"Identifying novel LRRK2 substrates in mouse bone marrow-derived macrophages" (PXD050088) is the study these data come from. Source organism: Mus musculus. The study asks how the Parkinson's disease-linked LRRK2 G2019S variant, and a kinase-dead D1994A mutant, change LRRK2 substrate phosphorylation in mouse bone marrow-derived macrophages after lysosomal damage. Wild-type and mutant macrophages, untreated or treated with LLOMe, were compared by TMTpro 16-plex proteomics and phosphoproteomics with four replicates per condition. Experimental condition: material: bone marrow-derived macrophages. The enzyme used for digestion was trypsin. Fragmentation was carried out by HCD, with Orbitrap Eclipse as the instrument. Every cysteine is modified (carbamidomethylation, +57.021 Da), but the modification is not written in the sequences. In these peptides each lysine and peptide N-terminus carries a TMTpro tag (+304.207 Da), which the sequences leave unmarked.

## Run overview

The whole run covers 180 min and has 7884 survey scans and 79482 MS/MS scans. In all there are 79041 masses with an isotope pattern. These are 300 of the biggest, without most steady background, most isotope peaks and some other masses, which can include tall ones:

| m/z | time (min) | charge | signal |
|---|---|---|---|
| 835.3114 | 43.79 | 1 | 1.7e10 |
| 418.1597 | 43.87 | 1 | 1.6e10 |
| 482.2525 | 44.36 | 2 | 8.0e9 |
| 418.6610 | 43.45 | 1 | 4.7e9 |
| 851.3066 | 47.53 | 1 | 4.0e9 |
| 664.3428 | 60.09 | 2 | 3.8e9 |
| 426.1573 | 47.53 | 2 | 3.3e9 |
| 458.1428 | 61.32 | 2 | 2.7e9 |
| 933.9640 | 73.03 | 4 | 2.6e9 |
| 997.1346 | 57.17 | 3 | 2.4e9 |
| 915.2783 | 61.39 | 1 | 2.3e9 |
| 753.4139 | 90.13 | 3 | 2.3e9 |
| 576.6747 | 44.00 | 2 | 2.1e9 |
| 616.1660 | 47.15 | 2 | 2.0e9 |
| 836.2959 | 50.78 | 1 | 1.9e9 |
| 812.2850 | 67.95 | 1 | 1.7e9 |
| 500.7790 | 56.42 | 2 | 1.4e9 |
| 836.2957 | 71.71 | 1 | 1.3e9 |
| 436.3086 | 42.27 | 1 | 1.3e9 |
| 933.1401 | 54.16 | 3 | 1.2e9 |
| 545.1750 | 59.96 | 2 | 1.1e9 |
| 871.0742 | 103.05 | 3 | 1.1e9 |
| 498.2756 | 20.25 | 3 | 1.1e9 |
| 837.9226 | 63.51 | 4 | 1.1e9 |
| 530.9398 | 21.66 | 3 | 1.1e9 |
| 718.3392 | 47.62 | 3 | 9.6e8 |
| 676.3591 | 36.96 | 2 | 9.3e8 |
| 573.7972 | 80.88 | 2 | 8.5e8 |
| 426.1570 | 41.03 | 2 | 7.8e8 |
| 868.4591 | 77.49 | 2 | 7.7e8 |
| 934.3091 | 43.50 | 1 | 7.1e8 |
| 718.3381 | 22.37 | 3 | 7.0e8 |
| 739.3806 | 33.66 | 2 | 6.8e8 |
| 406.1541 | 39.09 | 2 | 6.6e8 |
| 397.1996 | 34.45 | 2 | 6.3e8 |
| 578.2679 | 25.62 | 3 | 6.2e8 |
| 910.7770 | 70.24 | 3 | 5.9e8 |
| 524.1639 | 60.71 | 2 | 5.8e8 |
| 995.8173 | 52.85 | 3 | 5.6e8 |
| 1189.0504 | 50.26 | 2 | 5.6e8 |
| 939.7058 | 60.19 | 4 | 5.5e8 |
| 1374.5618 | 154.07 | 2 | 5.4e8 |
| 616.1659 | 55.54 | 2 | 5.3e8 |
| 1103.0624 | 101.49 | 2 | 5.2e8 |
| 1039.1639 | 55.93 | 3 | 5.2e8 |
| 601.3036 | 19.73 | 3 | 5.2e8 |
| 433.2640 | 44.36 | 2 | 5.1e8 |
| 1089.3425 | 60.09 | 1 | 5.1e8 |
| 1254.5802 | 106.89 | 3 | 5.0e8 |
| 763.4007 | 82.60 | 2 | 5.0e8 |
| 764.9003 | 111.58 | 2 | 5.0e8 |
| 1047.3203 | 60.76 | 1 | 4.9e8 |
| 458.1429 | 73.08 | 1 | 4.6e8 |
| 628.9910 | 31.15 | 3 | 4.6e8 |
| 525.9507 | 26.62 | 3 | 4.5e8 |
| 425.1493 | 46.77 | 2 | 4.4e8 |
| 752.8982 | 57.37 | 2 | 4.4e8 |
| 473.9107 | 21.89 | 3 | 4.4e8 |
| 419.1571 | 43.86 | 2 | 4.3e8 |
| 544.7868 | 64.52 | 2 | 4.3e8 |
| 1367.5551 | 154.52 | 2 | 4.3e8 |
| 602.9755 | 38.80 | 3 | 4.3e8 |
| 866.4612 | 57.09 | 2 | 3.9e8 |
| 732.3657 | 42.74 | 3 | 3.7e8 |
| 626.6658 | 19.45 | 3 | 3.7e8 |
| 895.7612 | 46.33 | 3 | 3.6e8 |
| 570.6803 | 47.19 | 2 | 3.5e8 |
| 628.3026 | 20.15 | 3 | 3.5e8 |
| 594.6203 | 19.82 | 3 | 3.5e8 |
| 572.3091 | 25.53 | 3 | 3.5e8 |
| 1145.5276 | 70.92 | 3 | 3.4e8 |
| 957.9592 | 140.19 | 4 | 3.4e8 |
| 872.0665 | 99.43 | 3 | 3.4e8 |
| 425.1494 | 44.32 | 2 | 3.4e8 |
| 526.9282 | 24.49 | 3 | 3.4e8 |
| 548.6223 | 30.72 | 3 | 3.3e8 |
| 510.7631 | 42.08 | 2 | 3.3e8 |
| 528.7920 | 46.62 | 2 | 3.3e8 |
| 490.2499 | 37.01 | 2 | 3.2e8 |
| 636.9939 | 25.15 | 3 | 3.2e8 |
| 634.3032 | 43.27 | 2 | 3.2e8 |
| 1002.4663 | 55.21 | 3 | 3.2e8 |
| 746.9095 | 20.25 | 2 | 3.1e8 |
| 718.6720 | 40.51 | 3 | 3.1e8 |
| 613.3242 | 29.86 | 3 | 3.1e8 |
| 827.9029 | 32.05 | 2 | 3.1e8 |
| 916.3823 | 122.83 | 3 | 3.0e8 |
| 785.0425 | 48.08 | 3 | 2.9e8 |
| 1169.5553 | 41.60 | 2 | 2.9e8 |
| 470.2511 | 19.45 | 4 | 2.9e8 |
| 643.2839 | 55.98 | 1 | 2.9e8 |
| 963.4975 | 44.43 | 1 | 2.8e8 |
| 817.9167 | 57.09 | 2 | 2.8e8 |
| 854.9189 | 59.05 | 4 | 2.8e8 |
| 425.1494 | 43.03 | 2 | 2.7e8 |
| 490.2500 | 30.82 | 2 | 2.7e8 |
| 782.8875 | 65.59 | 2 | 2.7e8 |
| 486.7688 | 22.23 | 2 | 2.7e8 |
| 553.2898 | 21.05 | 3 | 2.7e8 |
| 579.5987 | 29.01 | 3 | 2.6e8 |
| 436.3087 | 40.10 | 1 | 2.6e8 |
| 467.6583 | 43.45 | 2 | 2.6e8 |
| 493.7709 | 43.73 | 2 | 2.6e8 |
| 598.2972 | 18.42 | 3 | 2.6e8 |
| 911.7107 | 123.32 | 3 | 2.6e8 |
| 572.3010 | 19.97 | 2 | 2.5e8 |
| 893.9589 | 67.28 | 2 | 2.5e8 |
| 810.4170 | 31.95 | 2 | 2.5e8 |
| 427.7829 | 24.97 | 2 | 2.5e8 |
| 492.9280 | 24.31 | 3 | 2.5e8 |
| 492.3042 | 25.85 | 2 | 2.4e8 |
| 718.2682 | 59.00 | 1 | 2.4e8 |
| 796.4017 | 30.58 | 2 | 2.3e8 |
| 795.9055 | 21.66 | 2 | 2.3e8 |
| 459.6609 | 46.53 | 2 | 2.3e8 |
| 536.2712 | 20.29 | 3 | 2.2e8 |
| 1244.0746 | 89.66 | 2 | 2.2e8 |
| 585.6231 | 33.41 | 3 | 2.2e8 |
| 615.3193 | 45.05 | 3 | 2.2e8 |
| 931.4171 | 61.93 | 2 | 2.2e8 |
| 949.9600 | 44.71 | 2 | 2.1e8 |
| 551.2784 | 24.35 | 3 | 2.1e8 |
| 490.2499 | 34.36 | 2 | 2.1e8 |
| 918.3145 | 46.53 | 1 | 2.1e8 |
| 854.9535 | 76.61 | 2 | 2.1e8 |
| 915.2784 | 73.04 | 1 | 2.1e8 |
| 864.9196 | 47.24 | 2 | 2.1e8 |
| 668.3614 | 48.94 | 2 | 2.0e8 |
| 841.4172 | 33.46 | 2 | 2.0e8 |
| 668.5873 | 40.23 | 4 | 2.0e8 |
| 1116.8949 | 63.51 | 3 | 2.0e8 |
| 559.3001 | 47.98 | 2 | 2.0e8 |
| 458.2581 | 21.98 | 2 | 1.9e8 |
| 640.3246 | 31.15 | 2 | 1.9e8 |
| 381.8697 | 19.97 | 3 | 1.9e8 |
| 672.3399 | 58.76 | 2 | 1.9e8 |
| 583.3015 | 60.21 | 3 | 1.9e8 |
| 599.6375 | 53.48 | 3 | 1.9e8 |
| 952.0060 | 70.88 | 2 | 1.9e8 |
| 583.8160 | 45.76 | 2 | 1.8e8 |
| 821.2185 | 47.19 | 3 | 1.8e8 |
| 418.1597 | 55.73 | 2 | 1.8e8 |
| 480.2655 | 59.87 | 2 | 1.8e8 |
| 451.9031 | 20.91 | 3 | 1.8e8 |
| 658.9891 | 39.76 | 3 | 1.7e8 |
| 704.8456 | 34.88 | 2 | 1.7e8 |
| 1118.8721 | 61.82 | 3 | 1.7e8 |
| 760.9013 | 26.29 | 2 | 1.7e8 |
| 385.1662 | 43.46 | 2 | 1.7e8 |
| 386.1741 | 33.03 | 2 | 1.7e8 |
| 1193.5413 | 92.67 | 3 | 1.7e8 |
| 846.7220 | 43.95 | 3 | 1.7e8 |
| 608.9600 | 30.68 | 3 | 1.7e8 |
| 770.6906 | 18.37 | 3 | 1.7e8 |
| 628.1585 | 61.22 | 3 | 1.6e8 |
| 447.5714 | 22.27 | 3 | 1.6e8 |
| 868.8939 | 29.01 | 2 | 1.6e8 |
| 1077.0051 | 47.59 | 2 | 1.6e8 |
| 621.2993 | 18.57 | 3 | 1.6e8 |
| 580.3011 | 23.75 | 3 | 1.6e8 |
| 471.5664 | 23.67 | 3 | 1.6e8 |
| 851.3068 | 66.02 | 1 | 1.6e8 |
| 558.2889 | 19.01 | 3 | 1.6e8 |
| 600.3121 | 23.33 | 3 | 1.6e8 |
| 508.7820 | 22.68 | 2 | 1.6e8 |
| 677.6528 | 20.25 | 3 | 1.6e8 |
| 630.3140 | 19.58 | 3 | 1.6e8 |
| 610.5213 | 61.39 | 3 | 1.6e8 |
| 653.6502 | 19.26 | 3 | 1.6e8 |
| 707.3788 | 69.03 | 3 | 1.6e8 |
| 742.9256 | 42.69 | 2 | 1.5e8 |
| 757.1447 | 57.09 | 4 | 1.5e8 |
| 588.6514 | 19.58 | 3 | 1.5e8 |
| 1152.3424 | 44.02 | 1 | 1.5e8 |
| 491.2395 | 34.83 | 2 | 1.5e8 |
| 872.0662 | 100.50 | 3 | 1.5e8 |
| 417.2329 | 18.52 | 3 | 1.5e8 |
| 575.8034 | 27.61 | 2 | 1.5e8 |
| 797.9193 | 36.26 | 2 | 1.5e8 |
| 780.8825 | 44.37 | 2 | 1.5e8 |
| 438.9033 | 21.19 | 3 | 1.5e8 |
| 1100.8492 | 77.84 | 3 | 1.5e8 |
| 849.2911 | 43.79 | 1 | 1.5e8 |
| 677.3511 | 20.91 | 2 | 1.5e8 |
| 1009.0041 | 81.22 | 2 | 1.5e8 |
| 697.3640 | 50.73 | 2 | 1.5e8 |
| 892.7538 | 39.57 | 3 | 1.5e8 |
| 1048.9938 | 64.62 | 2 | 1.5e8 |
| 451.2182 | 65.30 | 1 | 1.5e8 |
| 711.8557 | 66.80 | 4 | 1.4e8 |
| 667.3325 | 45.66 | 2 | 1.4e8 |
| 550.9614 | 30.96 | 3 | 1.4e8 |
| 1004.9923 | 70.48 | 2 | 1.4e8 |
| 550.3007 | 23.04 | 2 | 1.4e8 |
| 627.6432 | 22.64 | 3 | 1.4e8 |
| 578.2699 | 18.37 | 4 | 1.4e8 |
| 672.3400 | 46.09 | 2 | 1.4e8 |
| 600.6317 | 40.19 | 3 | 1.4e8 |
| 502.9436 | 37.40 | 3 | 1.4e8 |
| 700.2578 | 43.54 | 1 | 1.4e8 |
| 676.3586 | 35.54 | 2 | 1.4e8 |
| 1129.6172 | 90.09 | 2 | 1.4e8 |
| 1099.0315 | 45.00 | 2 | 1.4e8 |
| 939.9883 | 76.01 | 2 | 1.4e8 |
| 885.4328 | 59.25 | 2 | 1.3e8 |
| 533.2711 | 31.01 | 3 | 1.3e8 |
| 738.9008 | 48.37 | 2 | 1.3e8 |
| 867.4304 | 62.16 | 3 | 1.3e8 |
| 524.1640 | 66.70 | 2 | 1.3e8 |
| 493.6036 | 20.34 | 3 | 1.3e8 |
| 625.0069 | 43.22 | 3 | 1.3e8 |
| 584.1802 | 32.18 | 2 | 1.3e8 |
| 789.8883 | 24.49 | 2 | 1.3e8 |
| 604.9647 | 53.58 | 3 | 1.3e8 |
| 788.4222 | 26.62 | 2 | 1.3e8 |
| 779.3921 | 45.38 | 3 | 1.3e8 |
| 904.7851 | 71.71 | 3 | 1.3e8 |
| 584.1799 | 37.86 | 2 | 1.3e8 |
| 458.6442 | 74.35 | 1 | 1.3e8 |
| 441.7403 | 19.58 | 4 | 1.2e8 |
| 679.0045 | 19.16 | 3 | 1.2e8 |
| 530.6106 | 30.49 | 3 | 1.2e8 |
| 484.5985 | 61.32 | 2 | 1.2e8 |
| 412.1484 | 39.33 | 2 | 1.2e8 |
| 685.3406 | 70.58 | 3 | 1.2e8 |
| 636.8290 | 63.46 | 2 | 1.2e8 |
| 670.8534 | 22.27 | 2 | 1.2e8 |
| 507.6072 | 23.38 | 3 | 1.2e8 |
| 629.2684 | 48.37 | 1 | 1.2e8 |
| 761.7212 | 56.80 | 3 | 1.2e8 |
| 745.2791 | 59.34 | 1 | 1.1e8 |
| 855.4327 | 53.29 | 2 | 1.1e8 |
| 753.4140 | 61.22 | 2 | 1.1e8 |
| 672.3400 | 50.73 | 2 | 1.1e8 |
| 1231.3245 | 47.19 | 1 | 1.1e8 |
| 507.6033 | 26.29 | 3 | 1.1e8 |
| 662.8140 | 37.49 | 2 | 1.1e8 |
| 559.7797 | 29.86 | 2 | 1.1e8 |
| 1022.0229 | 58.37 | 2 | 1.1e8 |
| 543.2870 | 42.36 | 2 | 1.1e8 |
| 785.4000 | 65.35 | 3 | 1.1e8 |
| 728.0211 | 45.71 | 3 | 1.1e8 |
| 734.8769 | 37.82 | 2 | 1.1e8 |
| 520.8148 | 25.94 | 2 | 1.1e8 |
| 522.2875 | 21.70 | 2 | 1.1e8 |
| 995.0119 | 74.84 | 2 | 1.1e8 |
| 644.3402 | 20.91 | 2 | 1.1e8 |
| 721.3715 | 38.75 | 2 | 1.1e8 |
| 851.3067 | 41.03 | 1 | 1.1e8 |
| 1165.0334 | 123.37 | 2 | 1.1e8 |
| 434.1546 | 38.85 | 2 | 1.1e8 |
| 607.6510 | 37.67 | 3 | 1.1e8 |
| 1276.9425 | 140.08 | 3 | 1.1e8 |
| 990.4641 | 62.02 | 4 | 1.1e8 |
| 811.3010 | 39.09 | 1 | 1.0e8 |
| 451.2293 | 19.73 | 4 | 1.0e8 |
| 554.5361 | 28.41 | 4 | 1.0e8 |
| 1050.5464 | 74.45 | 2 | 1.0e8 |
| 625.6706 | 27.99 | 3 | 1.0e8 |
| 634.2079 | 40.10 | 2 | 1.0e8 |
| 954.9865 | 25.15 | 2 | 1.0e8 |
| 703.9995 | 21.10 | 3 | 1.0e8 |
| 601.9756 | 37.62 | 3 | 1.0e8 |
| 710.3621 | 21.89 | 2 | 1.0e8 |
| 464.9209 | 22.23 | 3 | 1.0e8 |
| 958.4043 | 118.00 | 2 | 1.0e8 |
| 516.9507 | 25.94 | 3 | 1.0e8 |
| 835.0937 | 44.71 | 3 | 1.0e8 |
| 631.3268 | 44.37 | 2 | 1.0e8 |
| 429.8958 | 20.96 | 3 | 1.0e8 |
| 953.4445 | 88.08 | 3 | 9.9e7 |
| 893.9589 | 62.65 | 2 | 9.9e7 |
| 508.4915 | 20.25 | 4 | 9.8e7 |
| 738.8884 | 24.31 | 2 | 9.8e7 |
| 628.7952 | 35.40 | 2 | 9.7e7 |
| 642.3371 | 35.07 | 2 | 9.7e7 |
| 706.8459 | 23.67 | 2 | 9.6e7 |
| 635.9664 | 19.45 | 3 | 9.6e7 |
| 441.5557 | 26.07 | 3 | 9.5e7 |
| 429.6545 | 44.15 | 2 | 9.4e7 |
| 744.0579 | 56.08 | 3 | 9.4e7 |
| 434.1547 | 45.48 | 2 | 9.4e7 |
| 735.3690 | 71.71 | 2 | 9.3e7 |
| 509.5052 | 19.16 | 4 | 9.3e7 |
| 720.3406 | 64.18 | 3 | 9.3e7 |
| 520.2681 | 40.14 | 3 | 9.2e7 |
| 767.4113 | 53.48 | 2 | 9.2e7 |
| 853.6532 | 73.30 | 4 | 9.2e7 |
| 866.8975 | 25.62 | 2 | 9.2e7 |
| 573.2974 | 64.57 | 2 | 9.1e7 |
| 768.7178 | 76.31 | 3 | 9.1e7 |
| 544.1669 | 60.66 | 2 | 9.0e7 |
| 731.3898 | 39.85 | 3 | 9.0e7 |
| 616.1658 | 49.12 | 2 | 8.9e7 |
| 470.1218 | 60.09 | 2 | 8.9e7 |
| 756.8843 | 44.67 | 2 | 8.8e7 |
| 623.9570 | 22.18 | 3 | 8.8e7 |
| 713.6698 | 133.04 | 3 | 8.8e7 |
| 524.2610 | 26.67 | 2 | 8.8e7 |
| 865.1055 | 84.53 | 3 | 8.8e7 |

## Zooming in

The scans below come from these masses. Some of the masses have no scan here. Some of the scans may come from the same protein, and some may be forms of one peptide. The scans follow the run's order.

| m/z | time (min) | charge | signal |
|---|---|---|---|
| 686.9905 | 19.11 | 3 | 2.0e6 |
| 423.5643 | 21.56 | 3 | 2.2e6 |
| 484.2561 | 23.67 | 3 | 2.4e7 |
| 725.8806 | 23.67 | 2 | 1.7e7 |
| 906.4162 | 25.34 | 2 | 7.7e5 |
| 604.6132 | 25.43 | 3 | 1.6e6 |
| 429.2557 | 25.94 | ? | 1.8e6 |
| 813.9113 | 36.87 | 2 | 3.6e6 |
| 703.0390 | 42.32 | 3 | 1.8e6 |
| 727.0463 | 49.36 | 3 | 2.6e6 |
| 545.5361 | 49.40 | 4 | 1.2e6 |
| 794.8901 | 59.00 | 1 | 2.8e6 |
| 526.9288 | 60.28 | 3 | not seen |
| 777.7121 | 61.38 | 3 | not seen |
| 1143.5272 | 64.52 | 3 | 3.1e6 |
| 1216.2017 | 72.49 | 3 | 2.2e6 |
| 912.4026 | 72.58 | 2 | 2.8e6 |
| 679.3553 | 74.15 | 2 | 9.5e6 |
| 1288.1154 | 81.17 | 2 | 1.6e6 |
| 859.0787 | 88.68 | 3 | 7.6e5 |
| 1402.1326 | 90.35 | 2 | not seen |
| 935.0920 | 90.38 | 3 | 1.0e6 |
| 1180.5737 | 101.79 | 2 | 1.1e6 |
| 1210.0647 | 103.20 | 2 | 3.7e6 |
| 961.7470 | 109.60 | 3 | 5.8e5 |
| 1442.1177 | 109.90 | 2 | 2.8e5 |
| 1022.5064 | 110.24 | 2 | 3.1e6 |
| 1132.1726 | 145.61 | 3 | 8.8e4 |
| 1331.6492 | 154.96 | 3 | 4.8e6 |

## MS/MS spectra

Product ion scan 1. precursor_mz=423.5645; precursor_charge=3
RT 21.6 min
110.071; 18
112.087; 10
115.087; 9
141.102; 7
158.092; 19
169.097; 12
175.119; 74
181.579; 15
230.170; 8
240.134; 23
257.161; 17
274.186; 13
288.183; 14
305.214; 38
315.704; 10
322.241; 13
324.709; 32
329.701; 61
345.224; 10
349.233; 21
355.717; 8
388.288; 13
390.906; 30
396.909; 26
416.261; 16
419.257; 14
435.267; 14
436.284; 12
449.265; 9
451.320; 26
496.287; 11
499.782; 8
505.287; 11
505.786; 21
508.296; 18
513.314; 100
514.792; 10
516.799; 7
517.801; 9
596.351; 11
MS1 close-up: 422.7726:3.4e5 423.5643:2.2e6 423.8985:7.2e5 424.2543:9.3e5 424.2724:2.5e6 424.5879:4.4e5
Marked peaks:
immonium R-NH3	112.087
int(PA-CO)	141.102
y1-NH3	158.092
int(PA)	169.097
y1	175.119
int(PAA)	240.134
y5 2+	257.161
y2	274.186
b2 2+	288.183
tag ion	305.214
b3-H3PO4 2+	329.701
y3	345.224
precursor-H3PO4 3+	390.906
y4	416.261
b1	419.257
b6-H3PO4 2+	449.265
y5-NH3	496.287
y5	513.314
y6-H3PO4	596.351
Assignment: NRT[Phospho]PAAVR [firm]
From: Acidic leucine-rich nuclear phosphoprotein 32 family member B (Anp32b, Q9EST5)

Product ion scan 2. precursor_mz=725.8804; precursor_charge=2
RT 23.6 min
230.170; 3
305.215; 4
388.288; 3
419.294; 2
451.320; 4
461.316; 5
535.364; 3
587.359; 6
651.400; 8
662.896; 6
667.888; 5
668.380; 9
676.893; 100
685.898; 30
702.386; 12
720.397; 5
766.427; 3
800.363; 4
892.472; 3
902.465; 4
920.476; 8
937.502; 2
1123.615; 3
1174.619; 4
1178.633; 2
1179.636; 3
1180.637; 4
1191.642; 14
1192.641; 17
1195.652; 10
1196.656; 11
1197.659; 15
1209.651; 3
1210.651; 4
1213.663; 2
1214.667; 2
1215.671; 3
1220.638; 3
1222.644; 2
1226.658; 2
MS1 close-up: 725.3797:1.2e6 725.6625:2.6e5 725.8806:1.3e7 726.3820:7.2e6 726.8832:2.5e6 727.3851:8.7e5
Marked peaks:
tag ion	305.215
y1	451.320
b1	461.316
b3-H3PO4	587.359
y3	651.400
precursor-H3PO4 2+	676.893
b4-H3PO4	702.386
y4	766.427
b4	800.363
y6-H3PO4	892.472
b6-H3PO4	902.465
Assignment: RGS[Phospho]DAEK [firm]
From: Arf-GAP with GTPase, ANK repeat and PH domain-containing protein 2 (Agap2, Q3UHD9)

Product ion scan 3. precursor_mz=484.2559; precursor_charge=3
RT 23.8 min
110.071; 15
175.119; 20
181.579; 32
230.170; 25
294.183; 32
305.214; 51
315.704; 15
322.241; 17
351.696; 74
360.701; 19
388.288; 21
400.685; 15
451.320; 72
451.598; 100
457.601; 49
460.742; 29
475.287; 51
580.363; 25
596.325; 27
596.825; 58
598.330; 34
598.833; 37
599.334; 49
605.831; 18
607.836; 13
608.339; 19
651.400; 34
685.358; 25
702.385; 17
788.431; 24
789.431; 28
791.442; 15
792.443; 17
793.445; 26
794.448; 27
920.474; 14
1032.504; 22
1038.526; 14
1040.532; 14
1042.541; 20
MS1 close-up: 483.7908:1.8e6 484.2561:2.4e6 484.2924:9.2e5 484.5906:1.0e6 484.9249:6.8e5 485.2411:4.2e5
Marked peaks:
b3-H3PO4 2+	294.183
tag ion	305.214
b4-H3PO4 2+	351.696
b4 2+	400.685
y1	451.320
precursor-H3PO4 3+	451.598
y2	580.363
y3	651.400
b4-H3PO4	702.385
Assignment: RGS[Phospho]DAEK [firm]
From: Arf-GAP with GTPase, ANK repeat and PH domain-containing protein 2 (Agap2, Q3UHD9)

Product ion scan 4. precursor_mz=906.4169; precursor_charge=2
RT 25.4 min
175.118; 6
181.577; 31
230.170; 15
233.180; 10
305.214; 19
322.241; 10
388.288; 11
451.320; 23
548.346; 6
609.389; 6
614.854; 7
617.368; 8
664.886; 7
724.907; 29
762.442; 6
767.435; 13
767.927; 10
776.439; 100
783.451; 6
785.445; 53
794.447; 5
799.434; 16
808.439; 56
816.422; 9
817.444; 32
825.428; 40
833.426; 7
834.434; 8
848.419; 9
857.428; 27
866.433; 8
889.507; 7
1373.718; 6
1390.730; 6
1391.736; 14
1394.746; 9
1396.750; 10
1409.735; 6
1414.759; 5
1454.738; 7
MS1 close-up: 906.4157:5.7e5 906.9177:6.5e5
Marked peaks:
tag ion	305.214
y1	451.320
b2	548.346
y3	609.389
b3-H3PO4	617.368
y5	783.451
precursor-H3PO4 2+	857.428
Assignment: SRS[Phospho]M[Oxidation]S[Phospho]SSGTK [fair]; or S[Phospho]RSM[Oxidation]S[Phospho]SSGTK [speculative]
From: Eukaryotic translation initiation factor 2-alpha kinase 3 (Eif2ak3, Q9Z2B5), if the peptide is right

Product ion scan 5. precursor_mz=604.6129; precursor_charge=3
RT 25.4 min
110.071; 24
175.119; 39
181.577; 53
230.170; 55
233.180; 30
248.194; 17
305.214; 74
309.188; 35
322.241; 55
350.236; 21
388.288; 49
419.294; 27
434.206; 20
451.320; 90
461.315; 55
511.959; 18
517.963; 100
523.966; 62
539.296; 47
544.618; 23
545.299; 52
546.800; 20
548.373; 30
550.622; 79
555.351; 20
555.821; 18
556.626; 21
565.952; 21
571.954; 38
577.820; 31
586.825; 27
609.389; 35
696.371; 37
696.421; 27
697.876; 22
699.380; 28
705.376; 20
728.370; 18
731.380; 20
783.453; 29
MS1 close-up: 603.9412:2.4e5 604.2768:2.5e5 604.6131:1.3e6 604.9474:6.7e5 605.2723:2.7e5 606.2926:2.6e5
Marked peaks:
tag ion	305.214
b3-H3PO4 2+	309.188
y1	451.320
precursor-H3PO4 3+	571.954
y3	609.389
y4	696.421
y5	783.453
Assignment: SRS[Phospho]M[Oxidation]S[Phospho]SSGTK [fair]; or S[Phospho]RSM[Oxidation]S[Phospho]SSGTK [speculative]; or SRS[Phospho]M[Oxidation]SS[Phospho]SGTK [speculative]
From: Eukaryotic translation initiation factor 2-alpha kinase 3 (Eif2ak3, Q9Z2B5)

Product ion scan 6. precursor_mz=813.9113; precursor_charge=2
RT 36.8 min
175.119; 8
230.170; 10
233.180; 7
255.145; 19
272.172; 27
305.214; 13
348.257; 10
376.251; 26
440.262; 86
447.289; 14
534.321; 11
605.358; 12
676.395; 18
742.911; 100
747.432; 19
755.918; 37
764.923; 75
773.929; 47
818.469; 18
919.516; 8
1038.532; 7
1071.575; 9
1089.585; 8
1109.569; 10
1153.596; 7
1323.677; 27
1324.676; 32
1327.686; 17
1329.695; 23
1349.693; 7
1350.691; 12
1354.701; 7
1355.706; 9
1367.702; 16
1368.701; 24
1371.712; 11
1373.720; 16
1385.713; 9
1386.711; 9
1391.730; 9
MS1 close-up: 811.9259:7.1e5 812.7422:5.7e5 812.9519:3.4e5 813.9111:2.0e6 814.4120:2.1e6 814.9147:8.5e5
Marked peaks:
y1	175.119
y2-NH3	255.145
y2	272.172
tag ion	305.214
a1	348.257
b1	376.251
y4	440.262
b2	447.289
b3	534.321
b4	605.358
b5	676.395
b6	747.432
precursor-H3PO4 2+	764.923
b7	818.469
b8	919.516
b10-H3PO4	1089.585
y13-H3PO4	1153.596
Assignment: AASAAAATTS[Phospho]PAPR [tentative]; or AASAAAATT[Phospho]SPAPR [tentative]
From: Zinc finger protein 652 (Znf652, Q5DU09)

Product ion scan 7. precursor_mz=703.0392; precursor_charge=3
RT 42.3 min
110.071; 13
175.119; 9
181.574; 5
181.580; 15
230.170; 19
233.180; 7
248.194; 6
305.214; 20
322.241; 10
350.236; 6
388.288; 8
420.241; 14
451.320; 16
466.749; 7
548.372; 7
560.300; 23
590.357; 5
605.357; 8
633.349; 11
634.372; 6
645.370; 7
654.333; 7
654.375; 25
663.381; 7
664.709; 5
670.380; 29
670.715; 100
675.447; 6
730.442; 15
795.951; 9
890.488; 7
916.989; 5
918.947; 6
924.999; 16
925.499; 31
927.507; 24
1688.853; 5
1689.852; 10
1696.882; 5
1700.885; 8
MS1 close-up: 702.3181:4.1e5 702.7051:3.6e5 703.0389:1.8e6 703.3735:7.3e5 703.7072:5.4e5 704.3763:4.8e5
Marked peaks:
tag ion	305.214
b1	420.241
y1	451.320
b3	634.372
precursor-H3PO4 3+	670.380
b5	890.488
Assignment: DTIQQVSQRES[Phospho]K [tentative]; or DTIQQVS[Phospho]QRESK [speculative]
From: Oxidation resistance protein 1 (Oxr1, Q4KMM3)

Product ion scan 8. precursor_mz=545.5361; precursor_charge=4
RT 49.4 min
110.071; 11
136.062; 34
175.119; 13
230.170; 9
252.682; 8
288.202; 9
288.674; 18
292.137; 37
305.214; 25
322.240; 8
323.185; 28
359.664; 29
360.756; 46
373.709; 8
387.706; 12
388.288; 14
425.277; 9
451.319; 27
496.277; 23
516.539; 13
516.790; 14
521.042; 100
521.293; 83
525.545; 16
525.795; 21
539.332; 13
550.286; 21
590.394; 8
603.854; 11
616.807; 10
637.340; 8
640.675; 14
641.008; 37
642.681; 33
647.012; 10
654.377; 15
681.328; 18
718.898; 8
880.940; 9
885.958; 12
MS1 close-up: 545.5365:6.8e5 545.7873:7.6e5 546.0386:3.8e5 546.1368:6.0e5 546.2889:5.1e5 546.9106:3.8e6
Marked peaks:
b2 2+	288.674
tag ion	305.214
b3-H3PO4 2+	323.185
y3 2+	360.756
b4-H3PO4 2+	387.706
y4 2+	425.277
y1	451.319
precursor-H3PO4 4+	521.042
precursor-H3PO4 4+ isotope	521.293
y6 2+	539.332
y2-NH3	590.394
y7 2+	603.854
b8-H3PO4 2+	616.807
y8 2+	654.377
b9-H3PO4 2+	681.328
y9 2+	718.898
Assignment: RDS[Phospho]ETEVEELRK [firm]
From: Oxidation resistance protein 1 (Oxr1, Q4KMM3)

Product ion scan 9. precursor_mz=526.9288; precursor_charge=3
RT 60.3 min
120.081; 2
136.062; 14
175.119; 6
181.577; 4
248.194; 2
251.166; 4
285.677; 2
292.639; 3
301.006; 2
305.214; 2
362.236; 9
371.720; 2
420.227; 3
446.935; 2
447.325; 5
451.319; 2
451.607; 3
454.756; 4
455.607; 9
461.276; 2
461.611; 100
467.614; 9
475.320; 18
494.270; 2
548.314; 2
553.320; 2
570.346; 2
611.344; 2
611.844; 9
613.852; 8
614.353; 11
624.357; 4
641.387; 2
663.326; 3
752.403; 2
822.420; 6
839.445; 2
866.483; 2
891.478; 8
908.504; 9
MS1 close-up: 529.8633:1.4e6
Marked peaks:
y1	175.119
y4 2+	251.166
y5-H3PO4 2+	285.677
tag ion	305.214
b1	362.236
y7-H3PO4 2+	371.720
a2	447.325
b2	475.320
precursor-H3PO4 3+	494.270
y5-H3PO4	570.346
b4-H3PO4	641.387
b5-H2O	822.420
Assignment: GLPS[Phospho]TAS[Phospho]GRLR [good]; or GLPST[Phospho]AS[Phospho]GRLR [speculative]
From: Casein kinase I isoform delta (Csnk1d, Q9DC28)

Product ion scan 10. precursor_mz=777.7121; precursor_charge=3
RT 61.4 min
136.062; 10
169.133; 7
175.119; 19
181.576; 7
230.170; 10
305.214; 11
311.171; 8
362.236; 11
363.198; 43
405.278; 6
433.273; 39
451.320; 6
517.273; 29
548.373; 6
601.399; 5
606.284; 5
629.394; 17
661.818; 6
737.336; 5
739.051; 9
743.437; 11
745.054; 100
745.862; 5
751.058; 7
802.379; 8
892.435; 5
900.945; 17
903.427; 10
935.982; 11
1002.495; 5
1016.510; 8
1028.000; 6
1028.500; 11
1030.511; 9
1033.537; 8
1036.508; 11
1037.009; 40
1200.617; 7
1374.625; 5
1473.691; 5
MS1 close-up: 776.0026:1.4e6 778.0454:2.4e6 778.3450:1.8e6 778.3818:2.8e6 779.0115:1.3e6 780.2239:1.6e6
Marked peaks:
y1	175.119
tag ion	305.214
int(PVN)	311.171
b1	362.236
y3	363.198
a2	405.278
b2	433.273
y9 2+	517.273
a4	601.399
y5	606.284
b4	629.394
y12 2+	661.818
b5	743.437
precursor-H3PO4 3+	745.054
y14-H3PO4 2+	745.862
y7-NH3	802.379
y17-H3PO4 2+	900.945
y8-NH3	903.427
b16-H3PO4 2+	935.982
y9-NH3	1016.510
y9	1033.537
b10-H3PO4	1200.617
Assignment: GAPVNVS[Phospho]SSDLTGRQDTSR [good]
From: Casein kinase I isoform delta (Csnk1d, Q9DC28)

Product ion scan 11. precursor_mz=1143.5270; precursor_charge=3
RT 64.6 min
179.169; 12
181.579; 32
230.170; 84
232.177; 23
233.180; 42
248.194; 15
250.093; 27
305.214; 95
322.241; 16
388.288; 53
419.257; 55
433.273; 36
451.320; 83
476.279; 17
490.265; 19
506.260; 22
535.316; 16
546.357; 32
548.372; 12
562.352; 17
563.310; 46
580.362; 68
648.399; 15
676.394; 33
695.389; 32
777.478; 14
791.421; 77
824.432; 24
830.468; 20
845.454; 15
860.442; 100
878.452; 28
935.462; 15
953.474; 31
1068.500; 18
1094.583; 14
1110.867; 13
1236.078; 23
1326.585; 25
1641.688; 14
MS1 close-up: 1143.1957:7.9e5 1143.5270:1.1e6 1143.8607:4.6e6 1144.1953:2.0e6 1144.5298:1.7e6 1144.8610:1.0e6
Marked peaks:
tag ion	305.214
b1	419.257
y1	451.320
b2	476.279
a3	535.316
y2-H2O	562.352
b3	563.310
y2	580.362
a4	648.399
b4	676.394
y3	695.389
b5	791.421
y4	824.432
int(PGKQD)	830.468
b11-H3PO4 2+	845.454
b6-H3PO4	860.442
y5-H2O	935.462
y5	953.474
y6	1068.500
precursor-H3PO4 3+	1110.867
y16 2+	1236.078
y8	1326.585
y11	1641.688
Assignment: NGSLDS[Phospho]PGKQDAEDEEDEEDEK [firm]
From: Nuclear migration protein nudC (Nudc, O35685)

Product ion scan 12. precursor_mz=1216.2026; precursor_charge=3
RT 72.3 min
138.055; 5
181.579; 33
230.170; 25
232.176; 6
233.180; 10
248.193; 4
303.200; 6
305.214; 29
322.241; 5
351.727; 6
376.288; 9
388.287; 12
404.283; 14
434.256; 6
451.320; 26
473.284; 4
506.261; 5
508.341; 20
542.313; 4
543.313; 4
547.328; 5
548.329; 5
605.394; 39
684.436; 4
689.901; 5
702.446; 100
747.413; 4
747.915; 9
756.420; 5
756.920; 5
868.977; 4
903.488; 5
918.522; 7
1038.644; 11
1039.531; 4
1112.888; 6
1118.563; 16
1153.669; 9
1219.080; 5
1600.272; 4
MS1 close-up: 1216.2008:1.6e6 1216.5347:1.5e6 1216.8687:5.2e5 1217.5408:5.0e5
Marked peaks:
y3 2+	303.200
tag ion	305.214
y4 2+	351.727
a1	376.288
b1	404.283
y1	451.320
y2	508.341
y3	605.394
y4-H2O	684.436
b7-H3PO4 2+	689.901
y4	702.446
b8-H3PO4 2+	747.413
y6	918.522
b4	1038.644
b5	1153.669
Assignment: VSKDDRS[Phospho]DIESS[Phospho]S[Phospho]DDEDSEPPGK [speculative]; or VSKDDRS[Phospho]DIES[Phospho]SS[Phospho]DDEDSEPPGK [speculative]; or VSKDDRS[Phospho]DIES[Phospho]S[Phospho]SDDEDSEPPGK [speculative]
From: Ceramide synthase 6 (Cers6, Q8C172), if the peptide is right

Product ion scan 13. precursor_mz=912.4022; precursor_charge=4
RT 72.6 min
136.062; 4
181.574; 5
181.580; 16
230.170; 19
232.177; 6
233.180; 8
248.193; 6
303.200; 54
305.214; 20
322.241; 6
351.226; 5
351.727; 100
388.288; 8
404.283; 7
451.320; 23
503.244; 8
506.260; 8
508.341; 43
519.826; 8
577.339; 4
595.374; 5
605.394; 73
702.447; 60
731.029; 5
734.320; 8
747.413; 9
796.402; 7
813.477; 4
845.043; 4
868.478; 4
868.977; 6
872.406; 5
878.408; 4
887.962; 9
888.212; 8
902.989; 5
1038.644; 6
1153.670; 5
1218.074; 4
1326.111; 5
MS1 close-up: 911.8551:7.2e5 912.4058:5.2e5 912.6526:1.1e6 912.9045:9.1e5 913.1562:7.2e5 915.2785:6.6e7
Marked peaks:
y3 2+	303.200
tag ion	305.214
y4 2+	351.727
b1	404.283
y1	451.320
y2	508.341
b4 2+	519.826
b5 2+	577.339
y3	605.394
y4	702.447
b8-H3PO4 2+	747.413
b8 2+	796.402
y5-H2O	813.477
b10-H3PO4 2+	868.478
b10-H3PO4 2+ isotope	868.977
b4	1038.644
b5	1153.670
Assignment: VSKDDRS[Phospho]DIESS[Phospho]S[Phospho]DDEDSEPPGK [speculative]; or VSKDDRS[Phospho]DIES[Phospho]SS[Phospho]DDEDSEPPGK [speculative]; or VSKDDRS[Phospho]DIES[Phospho]S[Phospho]SDDEDSEPPGK [speculative]; or VSKDDRS[Phospho]DIESSS[Phospho]DDEDS[Phospho]EPPGK [speculative]
From: Ceramide synthase 6 (Cers6, Q8C172), if the peptide is right

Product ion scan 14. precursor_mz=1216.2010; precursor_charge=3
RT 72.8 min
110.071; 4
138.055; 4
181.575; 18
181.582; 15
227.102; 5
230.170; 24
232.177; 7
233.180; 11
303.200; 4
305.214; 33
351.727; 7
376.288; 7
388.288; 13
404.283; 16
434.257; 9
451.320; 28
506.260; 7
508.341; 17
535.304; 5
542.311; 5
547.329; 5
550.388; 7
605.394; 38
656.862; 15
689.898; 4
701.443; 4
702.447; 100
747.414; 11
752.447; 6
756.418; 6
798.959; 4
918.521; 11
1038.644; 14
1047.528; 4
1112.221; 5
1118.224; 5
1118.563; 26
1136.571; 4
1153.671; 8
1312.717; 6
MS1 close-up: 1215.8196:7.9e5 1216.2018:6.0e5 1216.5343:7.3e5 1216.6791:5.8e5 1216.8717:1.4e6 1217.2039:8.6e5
Marked peaks:
int(EP)	227.102
y3 2+	303.200
tag ion	305.214
y4 2+	351.727
a1	376.288
b1	404.283
y1	451.320
y2	508.341
y3	605.394
b7-H3PO4 2+	689.898
y4	702.447
b8-H3PO4 2+	747.414
y6	918.521
b4	1038.644
b5	1153.671
Assignment: VSKDDRS[Phospho]DIESS[Phospho]S[Phospho]DDEDSEPPGK [speculative]; or VSKDDRS[Phospho]DIES[Phospho]SS[Phospho]DDEDSEPPGK [speculative]; or VSKDDRS[Phospho]DIES[Phospho]S[Phospho]SDDEDSEPPGK [speculative]
From: Ceramide synthase 6 (Cers6, Q8C172), if the peptide is right

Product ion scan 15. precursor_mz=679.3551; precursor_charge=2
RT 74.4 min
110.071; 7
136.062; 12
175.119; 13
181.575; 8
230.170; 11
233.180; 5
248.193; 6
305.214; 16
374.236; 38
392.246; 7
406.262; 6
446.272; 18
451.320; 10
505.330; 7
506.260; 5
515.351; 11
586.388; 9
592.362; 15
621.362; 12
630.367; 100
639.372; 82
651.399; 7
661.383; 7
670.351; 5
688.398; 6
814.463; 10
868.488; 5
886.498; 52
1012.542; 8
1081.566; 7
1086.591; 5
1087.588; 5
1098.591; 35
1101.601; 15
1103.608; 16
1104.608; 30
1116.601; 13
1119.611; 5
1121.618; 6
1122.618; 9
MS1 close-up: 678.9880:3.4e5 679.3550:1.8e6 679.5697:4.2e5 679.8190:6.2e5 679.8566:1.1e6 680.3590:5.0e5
Marked peaks:
y1	175.119
tag ion	305.214
y4	446.272
precursor-H3PO4 2+	630.367
precursor-H2O 2+	670.351
y6	688.398
b5-H3PO4	814.463
y8-H2O	868.488
y8	886.498
Assignment: S[Phospho]PTLELASR [firm]
From: BTB/POZ domain-containing protein KCTD12 (Kctd12, Q6WVG3)

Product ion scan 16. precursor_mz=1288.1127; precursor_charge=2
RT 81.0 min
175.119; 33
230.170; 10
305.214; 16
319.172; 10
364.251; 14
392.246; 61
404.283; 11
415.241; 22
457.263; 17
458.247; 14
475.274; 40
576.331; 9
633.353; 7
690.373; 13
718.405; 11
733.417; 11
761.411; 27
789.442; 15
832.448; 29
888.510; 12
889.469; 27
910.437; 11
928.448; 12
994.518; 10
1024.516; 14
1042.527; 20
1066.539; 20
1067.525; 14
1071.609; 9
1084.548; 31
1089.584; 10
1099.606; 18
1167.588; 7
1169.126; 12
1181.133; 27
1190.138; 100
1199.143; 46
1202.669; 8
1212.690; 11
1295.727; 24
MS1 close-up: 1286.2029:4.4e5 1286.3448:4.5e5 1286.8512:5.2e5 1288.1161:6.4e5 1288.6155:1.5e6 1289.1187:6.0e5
Marked peaks:
y1	175.119
tag ion	305.214
a1	364.251
b1	392.246
y4-H2O	457.263
y4-NH3	458.247
y4	475.274
b3	576.331
b4	633.353
b5	690.373
a6	733.417
b6	761.411
b7	832.448
b8	889.469
a10	1071.609
y10-H3PO4	1084.548
b10	1099.606
b11	1212.690
b12-H3PO4	1295.727
Assignment: SPSGGAAGPLLT[Phospho]PS[Phospho]QSLDGSRR [tentative]; or SPSGGAAGPLLT[Phospho]PSQS[Phospho]LDGSRR [tentative]
From: BTB/POZ domain-containing protein KCTD12 (Kctd12, Q6WVG3)

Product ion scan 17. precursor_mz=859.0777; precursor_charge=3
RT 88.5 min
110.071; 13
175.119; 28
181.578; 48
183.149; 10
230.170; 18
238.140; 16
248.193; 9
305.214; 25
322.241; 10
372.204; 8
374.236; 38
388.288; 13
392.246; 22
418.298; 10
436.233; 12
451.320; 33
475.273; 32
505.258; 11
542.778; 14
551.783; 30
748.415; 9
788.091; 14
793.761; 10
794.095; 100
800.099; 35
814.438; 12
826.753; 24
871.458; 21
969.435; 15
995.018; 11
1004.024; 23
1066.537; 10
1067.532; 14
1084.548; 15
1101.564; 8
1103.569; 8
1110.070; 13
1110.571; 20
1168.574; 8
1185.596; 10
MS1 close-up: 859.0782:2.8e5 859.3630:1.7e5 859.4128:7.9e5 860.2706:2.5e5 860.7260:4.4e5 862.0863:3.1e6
Marked peaks:
y1	175.119
y4 2+	238.140
tag ion	305.214
y4	475.273
y10-H3PO4 2+	542.778
b7-H3PO4	814.438
b8-H3PO4	871.458
b8	969.435
y10-H3PO4	1084.548
y11-H3PO4	1185.596
Assignment: S[Phospho]PSGGAAGPLLTPS[Phospho]QSLDGSRR [speculative]; or S[Phospho]PSGGAAGPLLTPSQS[Phospho]LDGSRR [speculative]; or S[Phospho]PSGGAAGPLLT[Phospho]PSQSLDGSRR [speculative]; or SPS[Phospho]GGAAGPLLTPS[Phospho]QSLDGSRR [speculative]
From: BTB/POZ domain-containing protein KCTD12 (Kctd12, Q6WVG3), if the peptide is right

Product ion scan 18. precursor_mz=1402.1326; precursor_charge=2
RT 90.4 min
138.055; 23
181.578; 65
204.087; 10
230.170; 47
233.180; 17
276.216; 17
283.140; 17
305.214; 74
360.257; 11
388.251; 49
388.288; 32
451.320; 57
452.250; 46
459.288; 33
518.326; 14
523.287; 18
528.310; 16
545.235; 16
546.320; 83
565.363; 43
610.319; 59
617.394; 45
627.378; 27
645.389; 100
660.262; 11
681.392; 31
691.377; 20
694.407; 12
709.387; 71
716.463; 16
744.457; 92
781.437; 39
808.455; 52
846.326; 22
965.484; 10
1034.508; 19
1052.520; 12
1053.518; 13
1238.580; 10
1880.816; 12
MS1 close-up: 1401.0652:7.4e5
Marked peaks:
int(PGQ)	283.140
tag ion	305.214
y1	451.320
b1	452.250
b2-CH4SO	459.288
b2	523.287
int(PGQFD)	545.235
b3-CH4SO	546.320
y2	565.363
b3	610.319
b4-CH4SO	645.389
int(PGQFDD)	660.262
a4	681.392
b4-H2O	691.377
y3	694.407
b4	709.387
b5-CH4SO	744.457
y4	781.437
b5	808.455
y6-H3PO4	965.484
y7-H3PO4	1052.520
y7-H3PO4 isotope	1053.518
y9-H3PO4	1238.580
Assignment: M[Oxidation]ASVVPGQFDDADSS[Phospho]DSENK [fair]; or M[Oxidation]ASVVPGQFDDADS[Phospho]SDSENK [speculative]
From: Serine/threonine-protein kinase RIO1 (Riok1, Q922Q2)

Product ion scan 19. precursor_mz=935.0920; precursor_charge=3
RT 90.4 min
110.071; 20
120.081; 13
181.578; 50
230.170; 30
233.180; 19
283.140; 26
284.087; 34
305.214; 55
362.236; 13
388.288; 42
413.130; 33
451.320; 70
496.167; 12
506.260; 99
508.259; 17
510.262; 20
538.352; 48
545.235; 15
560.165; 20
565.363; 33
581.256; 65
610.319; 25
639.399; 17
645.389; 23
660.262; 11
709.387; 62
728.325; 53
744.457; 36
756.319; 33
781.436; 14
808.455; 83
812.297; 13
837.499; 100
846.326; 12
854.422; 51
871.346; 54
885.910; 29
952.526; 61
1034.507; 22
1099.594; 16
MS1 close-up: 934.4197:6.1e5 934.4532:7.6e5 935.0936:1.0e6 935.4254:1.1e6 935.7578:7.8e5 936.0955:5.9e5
Marked peaks:
immonium F	120.081
int(PGQ)	283.140
tag ion	305.214
y1	451.320
int(PGQFD)	545.235
y2	565.363
b3	610.319
b4-CH4SO	645.389
int(PGQFDD)	660.262
b4	709.387
b5-CH4SO	744.457
y4	781.436
b5	808.455
Assignment: M[Oxidation]ASVVPGQFDDADS[Phospho]SDSENK [tentative]; or M[Oxidation]ASVVPGQFDDADSS[Phospho]DSENK [speculative]
From: Serine/threonine-protein kinase RIO1 (Riok1, Q922Q2)

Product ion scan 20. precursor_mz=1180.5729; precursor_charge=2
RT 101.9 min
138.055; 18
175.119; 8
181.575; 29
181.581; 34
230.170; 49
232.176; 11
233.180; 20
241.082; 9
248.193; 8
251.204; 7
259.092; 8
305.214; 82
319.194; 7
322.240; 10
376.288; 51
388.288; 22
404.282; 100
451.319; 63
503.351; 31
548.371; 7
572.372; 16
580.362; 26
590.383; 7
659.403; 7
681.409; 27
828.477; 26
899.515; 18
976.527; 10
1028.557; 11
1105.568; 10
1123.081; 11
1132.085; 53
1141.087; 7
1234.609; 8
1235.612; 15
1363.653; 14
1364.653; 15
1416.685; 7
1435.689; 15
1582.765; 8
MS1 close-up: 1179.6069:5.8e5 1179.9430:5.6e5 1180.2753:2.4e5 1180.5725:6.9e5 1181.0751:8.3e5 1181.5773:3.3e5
Marked peaks:
int(EE-H2O)	241.082
int(EE)	259.092
tag ion	305.214
a1	376.288
b1	404.282
y1	451.319
b2	503.351
b3-H2O	572.372
y2	580.362
b3	590.383
b4-H3PO4	659.403
y3	681.409
y4	828.477
y5	899.515
b7-H3PO4	976.527
y6	1028.557
b8-H3PO4	1105.568
b9-H3PO4	1234.609
b10-H3PO4	1363.653
b10-H3PO4 isotope	1364.653
Assignment: VVSS[Phospho]TSEEEEAFTEK [fair]; or VVSSTS[Phospho]EEEEAFTEK [speculative]; or VVSST[Phospho]SEEEEAFTEK [speculative]; or VVS[Phospho]STSEEEEAFTEK [speculative]
From: Oxidation resistance protein 1 (Oxr1, Q4KMM3)

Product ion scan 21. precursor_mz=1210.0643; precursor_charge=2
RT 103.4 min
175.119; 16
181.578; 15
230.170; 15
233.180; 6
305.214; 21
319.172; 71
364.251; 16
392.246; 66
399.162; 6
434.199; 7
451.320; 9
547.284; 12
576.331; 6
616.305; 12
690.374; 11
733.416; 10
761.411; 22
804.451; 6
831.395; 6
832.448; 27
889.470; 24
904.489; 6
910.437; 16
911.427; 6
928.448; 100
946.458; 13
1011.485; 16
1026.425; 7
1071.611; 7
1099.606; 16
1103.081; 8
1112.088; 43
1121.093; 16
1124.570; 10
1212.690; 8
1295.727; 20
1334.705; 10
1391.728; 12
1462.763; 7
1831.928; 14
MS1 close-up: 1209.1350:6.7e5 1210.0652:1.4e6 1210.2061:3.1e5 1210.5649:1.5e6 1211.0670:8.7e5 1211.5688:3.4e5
Marked peaks:
y1	175.119
tag ion	305.214
y3	319.172
a1	364.251
b1	392.246
y4	434.199
y5	547.284
b3	576.331
y6-H3PO4	616.305
b5	690.374
a6	733.416
b6	761.411
a7	804.451
y8-H3PO4	831.395
b7	832.448
b8	889.470
y9-H3PO4	928.448
y9	1026.425
a10	1071.611
b10	1099.606
b11	1212.690
b12-H3PO4	1295.727
Assignment: SPSGGAAGPLLT[Phospho]PSQS[Phospho]LDGSR [good]; or SPSGGAAGPLLT[Phospho]PS[Phospho]QSLDGSR [speculative]
From: BTB/POZ domain-containing protein KCTD12 (Kctd12, Q6WVG3)

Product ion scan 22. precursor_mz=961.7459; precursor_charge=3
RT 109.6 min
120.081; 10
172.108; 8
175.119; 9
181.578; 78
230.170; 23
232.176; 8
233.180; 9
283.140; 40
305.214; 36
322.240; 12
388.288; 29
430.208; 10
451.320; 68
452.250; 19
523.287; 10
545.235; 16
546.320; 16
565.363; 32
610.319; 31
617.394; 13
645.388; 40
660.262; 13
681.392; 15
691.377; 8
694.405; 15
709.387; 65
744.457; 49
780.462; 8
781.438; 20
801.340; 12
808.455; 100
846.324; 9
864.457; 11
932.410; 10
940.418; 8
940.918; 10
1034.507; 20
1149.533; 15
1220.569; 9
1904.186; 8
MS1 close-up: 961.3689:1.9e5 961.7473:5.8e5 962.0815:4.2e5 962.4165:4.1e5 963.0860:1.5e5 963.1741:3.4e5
Marked peaks:
immonium F	120.081
int(PGQ)	283.140
tag ion	305.214
int(PGQF)	430.208
y1	451.320
b1	452.250
b2	523.287
int(PGQFD)	545.235
b3-CH4SO	546.320
y2	565.363
b3	610.319
b4-CH4SO	645.388
int(PGQFDD)	660.262
a4	681.392
b4-H2O	691.377
y3	694.405
b4	709.387
b5-CH4SO	744.457
a5	780.462
y4	781.438
b5	808.455
precursor-CH4SO 3+	940.418
Assignment: M[Oxidation]ASVVPGQFDDADS[Phospho]S[Phospho]DSENK [good]
From: Serine/threonine-protein kinase RIO1 (Riok1, Q922Q2)

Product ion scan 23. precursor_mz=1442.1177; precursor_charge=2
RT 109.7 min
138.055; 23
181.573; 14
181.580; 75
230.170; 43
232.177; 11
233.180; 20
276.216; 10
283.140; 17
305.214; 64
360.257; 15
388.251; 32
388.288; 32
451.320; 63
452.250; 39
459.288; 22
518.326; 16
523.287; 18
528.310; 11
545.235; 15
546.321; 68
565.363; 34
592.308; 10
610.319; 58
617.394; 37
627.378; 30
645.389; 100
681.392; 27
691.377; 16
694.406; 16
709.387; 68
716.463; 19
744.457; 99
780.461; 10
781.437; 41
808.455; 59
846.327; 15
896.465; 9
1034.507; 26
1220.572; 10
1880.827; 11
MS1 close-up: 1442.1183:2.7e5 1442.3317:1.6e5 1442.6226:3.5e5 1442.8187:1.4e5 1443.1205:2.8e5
Same neutral mass as scan 22, in a different charge state and at about the same time. Shared peaks include scan 22's b2, b3, b4, b5, y1, y2, y3 and y4.
Marked peaks:
int(PGQ)	283.140
tag ion	305.214
y1	451.320
b1	452.250
b2-CH4SO	459.288
b2	523.287
int(PGQFD)	545.235
b3-CH4SO	546.321
y2	565.363
b3-H2O	592.308
b3	610.319
b4-CH4SO	645.389
a4	681.392
b4-H2O	691.377
y3	694.406
b4	709.387
b5-CH4SO	744.457
a5	780.461
y4	781.437
b5	808.455
y5	896.465
Assignment: M[Oxidation]ASVVPGQFDDADS[Phospho]S[Phospho]DSENK [firm]
From: Serine/threonine-protein kinase RIO1 (Riok1, Q922Q2)

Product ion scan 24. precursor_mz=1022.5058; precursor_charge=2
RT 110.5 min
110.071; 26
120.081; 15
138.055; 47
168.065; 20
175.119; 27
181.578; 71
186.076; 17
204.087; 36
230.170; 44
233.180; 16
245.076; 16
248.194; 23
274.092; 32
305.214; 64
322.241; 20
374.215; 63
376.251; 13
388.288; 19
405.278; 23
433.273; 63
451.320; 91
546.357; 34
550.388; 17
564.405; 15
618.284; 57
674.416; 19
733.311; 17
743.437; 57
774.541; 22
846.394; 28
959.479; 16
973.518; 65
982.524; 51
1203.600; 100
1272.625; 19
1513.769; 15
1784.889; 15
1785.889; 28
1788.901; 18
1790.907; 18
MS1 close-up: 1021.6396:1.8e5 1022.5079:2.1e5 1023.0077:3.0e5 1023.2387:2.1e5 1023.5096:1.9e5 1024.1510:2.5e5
Marked peaks:
immonium F	120.081
y1	175.119
int(DE)	245.076
tag ion	305.214
y3	374.215
a1	405.278
b1	433.273
b2	546.357
y5	618.284
b3	674.416
y6	733.311
b4-H3PO4	743.437
y7	846.394
y8	959.479
precursor-H3PO4 2+	973.518
y10	1203.600
y11-H3PO4	1272.625
y13-H3PO4	1513.769
Assignment: QLQS[Phospho]PFILDEDQAR [firm]
From: UDP-N-acetylhexosamine pyrophosphorylase-like protein 1 (Uap1l1, Q3TW96)

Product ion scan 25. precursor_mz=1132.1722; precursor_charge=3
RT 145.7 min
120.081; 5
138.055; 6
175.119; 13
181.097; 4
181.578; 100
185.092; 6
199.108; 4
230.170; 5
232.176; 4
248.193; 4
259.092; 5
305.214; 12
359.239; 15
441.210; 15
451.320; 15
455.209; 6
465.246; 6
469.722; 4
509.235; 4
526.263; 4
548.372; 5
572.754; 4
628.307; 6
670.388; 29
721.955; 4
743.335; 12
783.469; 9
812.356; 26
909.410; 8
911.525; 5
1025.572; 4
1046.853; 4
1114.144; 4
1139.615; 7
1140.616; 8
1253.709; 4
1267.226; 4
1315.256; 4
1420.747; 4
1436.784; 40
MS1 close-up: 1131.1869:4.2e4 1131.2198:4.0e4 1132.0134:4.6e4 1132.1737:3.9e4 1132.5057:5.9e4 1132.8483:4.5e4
Marked peaks:
y1	175.119
int(PS)	185.092
tag ion	305.214
y3	359.239
b1	465.246
int(PSLNN)	526.263
b2	628.307
y6	670.388
b3	743.335
y7	783.469
b4-H3PO4	812.356
b5-H3PO4	909.410
y8	911.525
y9	1025.572
y10	1139.615
y10 isotope	1140.616
y13	1436.784
Assignment: CYDS[Phospho]PPSS[Phospho]PEM[Oxidation]NIPSLNNQLPVDAIR [fair]; or CYDS[Phospho]PPS[Phospho]SPEM[Oxidation]NIPSLNNQLPVDAIR [speculative]
From: Protein PALS2 (Pals2, Q9JLB0)

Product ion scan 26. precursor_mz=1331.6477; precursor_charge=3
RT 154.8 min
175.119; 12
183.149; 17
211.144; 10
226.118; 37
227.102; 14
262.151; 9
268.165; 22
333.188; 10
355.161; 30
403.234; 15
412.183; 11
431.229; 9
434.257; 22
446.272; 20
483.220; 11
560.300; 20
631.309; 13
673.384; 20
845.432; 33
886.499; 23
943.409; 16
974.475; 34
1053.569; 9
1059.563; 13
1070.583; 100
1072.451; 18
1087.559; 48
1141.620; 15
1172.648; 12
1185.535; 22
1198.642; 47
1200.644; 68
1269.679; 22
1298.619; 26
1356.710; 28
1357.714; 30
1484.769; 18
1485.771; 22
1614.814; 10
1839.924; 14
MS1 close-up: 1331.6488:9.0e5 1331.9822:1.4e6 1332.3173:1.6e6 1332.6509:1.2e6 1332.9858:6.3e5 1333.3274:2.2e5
Compared with scan 15, this peptide measures about 2635.23 Da heavier. Recurring here: scan 15's y1, y4 and y8.
Marked peaks:
y1	175.119
int(LP-CO)	183.149
int(LP)	211.144
int(PQ)	226.118
int(EP)	227.102
y2	262.151
int(PLG)	268.165
y3	333.188
int(EPQ)	355.161
int(PQEG)	412.183
int(PLGY)	431.229
b1	434.257
y4	446.272
int(PQEGA)	483.220
b3-H3PO4	560.300
int(PLGYAE)	631.309
b4-H3PO4	673.384
b6-H3PO4	845.432
y8	886.499
b6	943.409
b7-H3PO4	974.475
y10	1070.583
b7	1072.451
b8-H3PO4	1087.559
y11	1141.620
b8	1185.535
y12	1198.642
b9-H3PO4	1200.644
y13	1269.679
b9	1298.619
y14	1356.710
y14 isotope	1357.714
y16	1484.769
y16 isotope	1485.771
Assignment: EGS[Phospho]LGDELLPLGYAEPEPQEGASAGAPSPTLELASR [firm]
From: BTB/POZ domain-containing protein KCTD12 (Kctd12, Q6WVG3)

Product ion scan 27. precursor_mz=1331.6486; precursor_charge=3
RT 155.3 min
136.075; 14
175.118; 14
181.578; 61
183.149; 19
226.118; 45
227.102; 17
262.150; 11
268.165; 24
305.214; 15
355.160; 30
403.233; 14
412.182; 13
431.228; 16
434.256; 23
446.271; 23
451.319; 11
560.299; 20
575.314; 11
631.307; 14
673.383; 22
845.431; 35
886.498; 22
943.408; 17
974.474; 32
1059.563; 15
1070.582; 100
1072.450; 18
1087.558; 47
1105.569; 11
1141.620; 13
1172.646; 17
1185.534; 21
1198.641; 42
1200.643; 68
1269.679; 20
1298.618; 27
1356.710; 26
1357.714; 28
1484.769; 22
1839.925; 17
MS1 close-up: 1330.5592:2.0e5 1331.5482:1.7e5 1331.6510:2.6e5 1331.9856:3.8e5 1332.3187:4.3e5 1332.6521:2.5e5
Same precursor as scan 26. Recurring here: scan 26's y4, y8, y10, y11, y12, y13, y14 and y16.
Marked peaks:
immonium Y	136.075
y1	175.118
int(PQ)	226.118
int(EP)	227.102
y2	262.150
int(PLG)	268.165
tag ion	305.214
int(EPQ)	355.160
int(PQEG)	412.182
int(PLGY)	431.228
b1	434.256
y4	446.271
b3-H3PO4	560.299
y5	575.314
int(PLGYAE)	631.307
b4-H3PO4	673.383
b6-H3PO4	845.431
y8	886.498
b6	943.408
b7-H3PO4	974.474
y10	1070.582
b7	1072.450
b8-H3PO4	1087.558
y11	1141.620
b8	1185.534
y12	1198.641
b9-H3PO4	1200.643
y13	1269.679
b9	1298.618
y14	1356.710
y14 isotope	1357.714
y16	1484.769
Assignment: EGS[Phospho]LGDELLPLGYAEPEPQEGASAGAPSPTLELASR [firm]
From: BTB/POZ domain-containing protein KCTD12 (Kctd12, Q6WVG3)

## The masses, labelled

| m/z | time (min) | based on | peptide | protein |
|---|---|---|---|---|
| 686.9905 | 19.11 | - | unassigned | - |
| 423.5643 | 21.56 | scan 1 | NRT[Phospho]PAAVR | Anp32b |
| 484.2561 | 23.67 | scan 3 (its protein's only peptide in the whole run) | RGS[Phospho]DAEK | Agap2 (rests on one peptide) |
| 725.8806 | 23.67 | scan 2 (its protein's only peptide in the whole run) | RGS[Phospho]DAEK | Agap2 (rests on one peptide) |
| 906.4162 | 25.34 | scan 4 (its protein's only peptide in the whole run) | SRS[Phospho]M[Oxidation]S[Phospho]SSGTK (uncertain) | Eif2ak3, if the peptide is right (rests on one peptide) |
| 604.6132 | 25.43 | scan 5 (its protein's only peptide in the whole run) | SRS[Phospho]M[Oxidation]S[Phospho]SSGTK (site uncertain) | Eif2ak3 (rests on one peptide) |
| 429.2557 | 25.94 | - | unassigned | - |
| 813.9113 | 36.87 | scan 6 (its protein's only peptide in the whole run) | AASAAAATTS[Phospho]PAPR (site uncertain) | Znf652 (rests on one peptide) |
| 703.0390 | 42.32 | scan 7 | DTIQQVSQRES[Phospho]K (site uncertain) | Oxr1 |
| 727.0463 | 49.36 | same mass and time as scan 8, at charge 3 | RDS[Phospho]ETEVEELRK | Oxr1 |
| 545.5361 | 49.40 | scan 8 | RDS[Phospho]ETEVEELRK | Oxr1 |
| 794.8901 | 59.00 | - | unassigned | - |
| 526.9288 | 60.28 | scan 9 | GLPS[Phospho]TAS[Phospho]GRLR (site uncertain) | Csnk1d |
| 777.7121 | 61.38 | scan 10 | GAPVNVS[Phospho]SSDLTGRQDTSR | Csnk1d |
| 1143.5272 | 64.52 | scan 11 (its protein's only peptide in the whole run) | NGSLDS[Phospho]PGKQDAEDEEDEEDEK | Nudc (rests on one peptide) |
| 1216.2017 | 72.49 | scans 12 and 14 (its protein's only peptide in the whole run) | VSKDDRS[Phospho]DIESS[Phospho]S[Phospho]DDEDSEPPGK (only a guess) | Cers6, if the peptide is right (rests on one peptide) |
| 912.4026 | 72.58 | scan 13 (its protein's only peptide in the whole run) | VSKDDRS[Phospho]DIESS[Phospho]S[Phospho]DDEDSEPPGK (only a guess) | Cers6, if the peptide is right (rests on one peptide) |
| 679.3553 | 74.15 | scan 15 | S[Phospho]PTLELASR | Kctd12 |
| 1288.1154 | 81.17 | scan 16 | SPSGGAAGPLLT[Phospho]PS[Phospho]QSLDGSRR (site uncertain) | Kctd12 |
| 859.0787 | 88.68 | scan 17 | S[Phospho]PSGGAAGPLLTPS[Phospho]QSLDGSRR (only a guess) | Kctd12, if the peptide is right |
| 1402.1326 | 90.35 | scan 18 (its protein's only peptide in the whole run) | M[Oxidation]ASVVPGQFDDADSS[Phospho]DSENK (site uncertain) | Riok1 (rests on one peptide) |
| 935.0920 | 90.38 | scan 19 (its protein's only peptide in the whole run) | M[Oxidation]ASVVPGQFDDADS[Phospho]SDSENK (site uncertain) | Riok1 (rests on one peptide) |
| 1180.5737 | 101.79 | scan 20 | VVSS[Phospho]TSEEEEAFTEK (site uncertain) | Oxr1 |
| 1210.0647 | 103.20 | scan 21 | SPSGGAAGPLLT[Phospho]PSQS[Phospho]LDGSR (site uncertain) | Kctd12 |
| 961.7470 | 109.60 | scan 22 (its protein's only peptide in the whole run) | M[Oxidation]ASVVPGQFDDADS[Phospho]S[Phospho]DSENK | Riok1 (rests on one peptide) |
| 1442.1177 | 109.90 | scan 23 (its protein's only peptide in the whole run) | M[Oxidation]ASVVPGQFDDADS[Phospho]S[Phospho]DSENK | Riok1 (rests on one peptide) |
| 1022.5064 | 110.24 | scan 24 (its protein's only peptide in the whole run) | QLQS[Phospho]PFILDEDQAR | Uap1l1 (rests on one peptide) |
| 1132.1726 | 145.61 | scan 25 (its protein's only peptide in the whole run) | CYDS[Phospho]PPSS[Phospho]PEM[Oxidation]NIPSLNNQLPVDAIR (site uncertain) | Pals2 (rests on one peptide) |
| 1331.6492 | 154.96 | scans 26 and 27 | EGS[Phospho]LGDELLPLGYAEPEPQEGASAGAPSPTLELASR | Kctd12 |

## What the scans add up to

- Scans 7, 8 and 20: 3 peptides of Oxidation resistance protein 1 (Oxr1, Q4KMM3). These scans cover residues 199-213, 486-497 and 512-523 of its 866 residues.
- Scans 9 and 10: 2 peptides of Casein kinase I isoform delta (Csnk1d, Q9DC28). These scans cover residues 325-335 and 376-394 of its 415 residues.
- Scans 15, 16, 21, 26 and 27: 4 peptides of BTB/POZ domain-containing protein KCTD12 (Kctd12, Q6WVG3). These scans cover residues 151-208 of its 327 residues. Scan 17 may belong here too.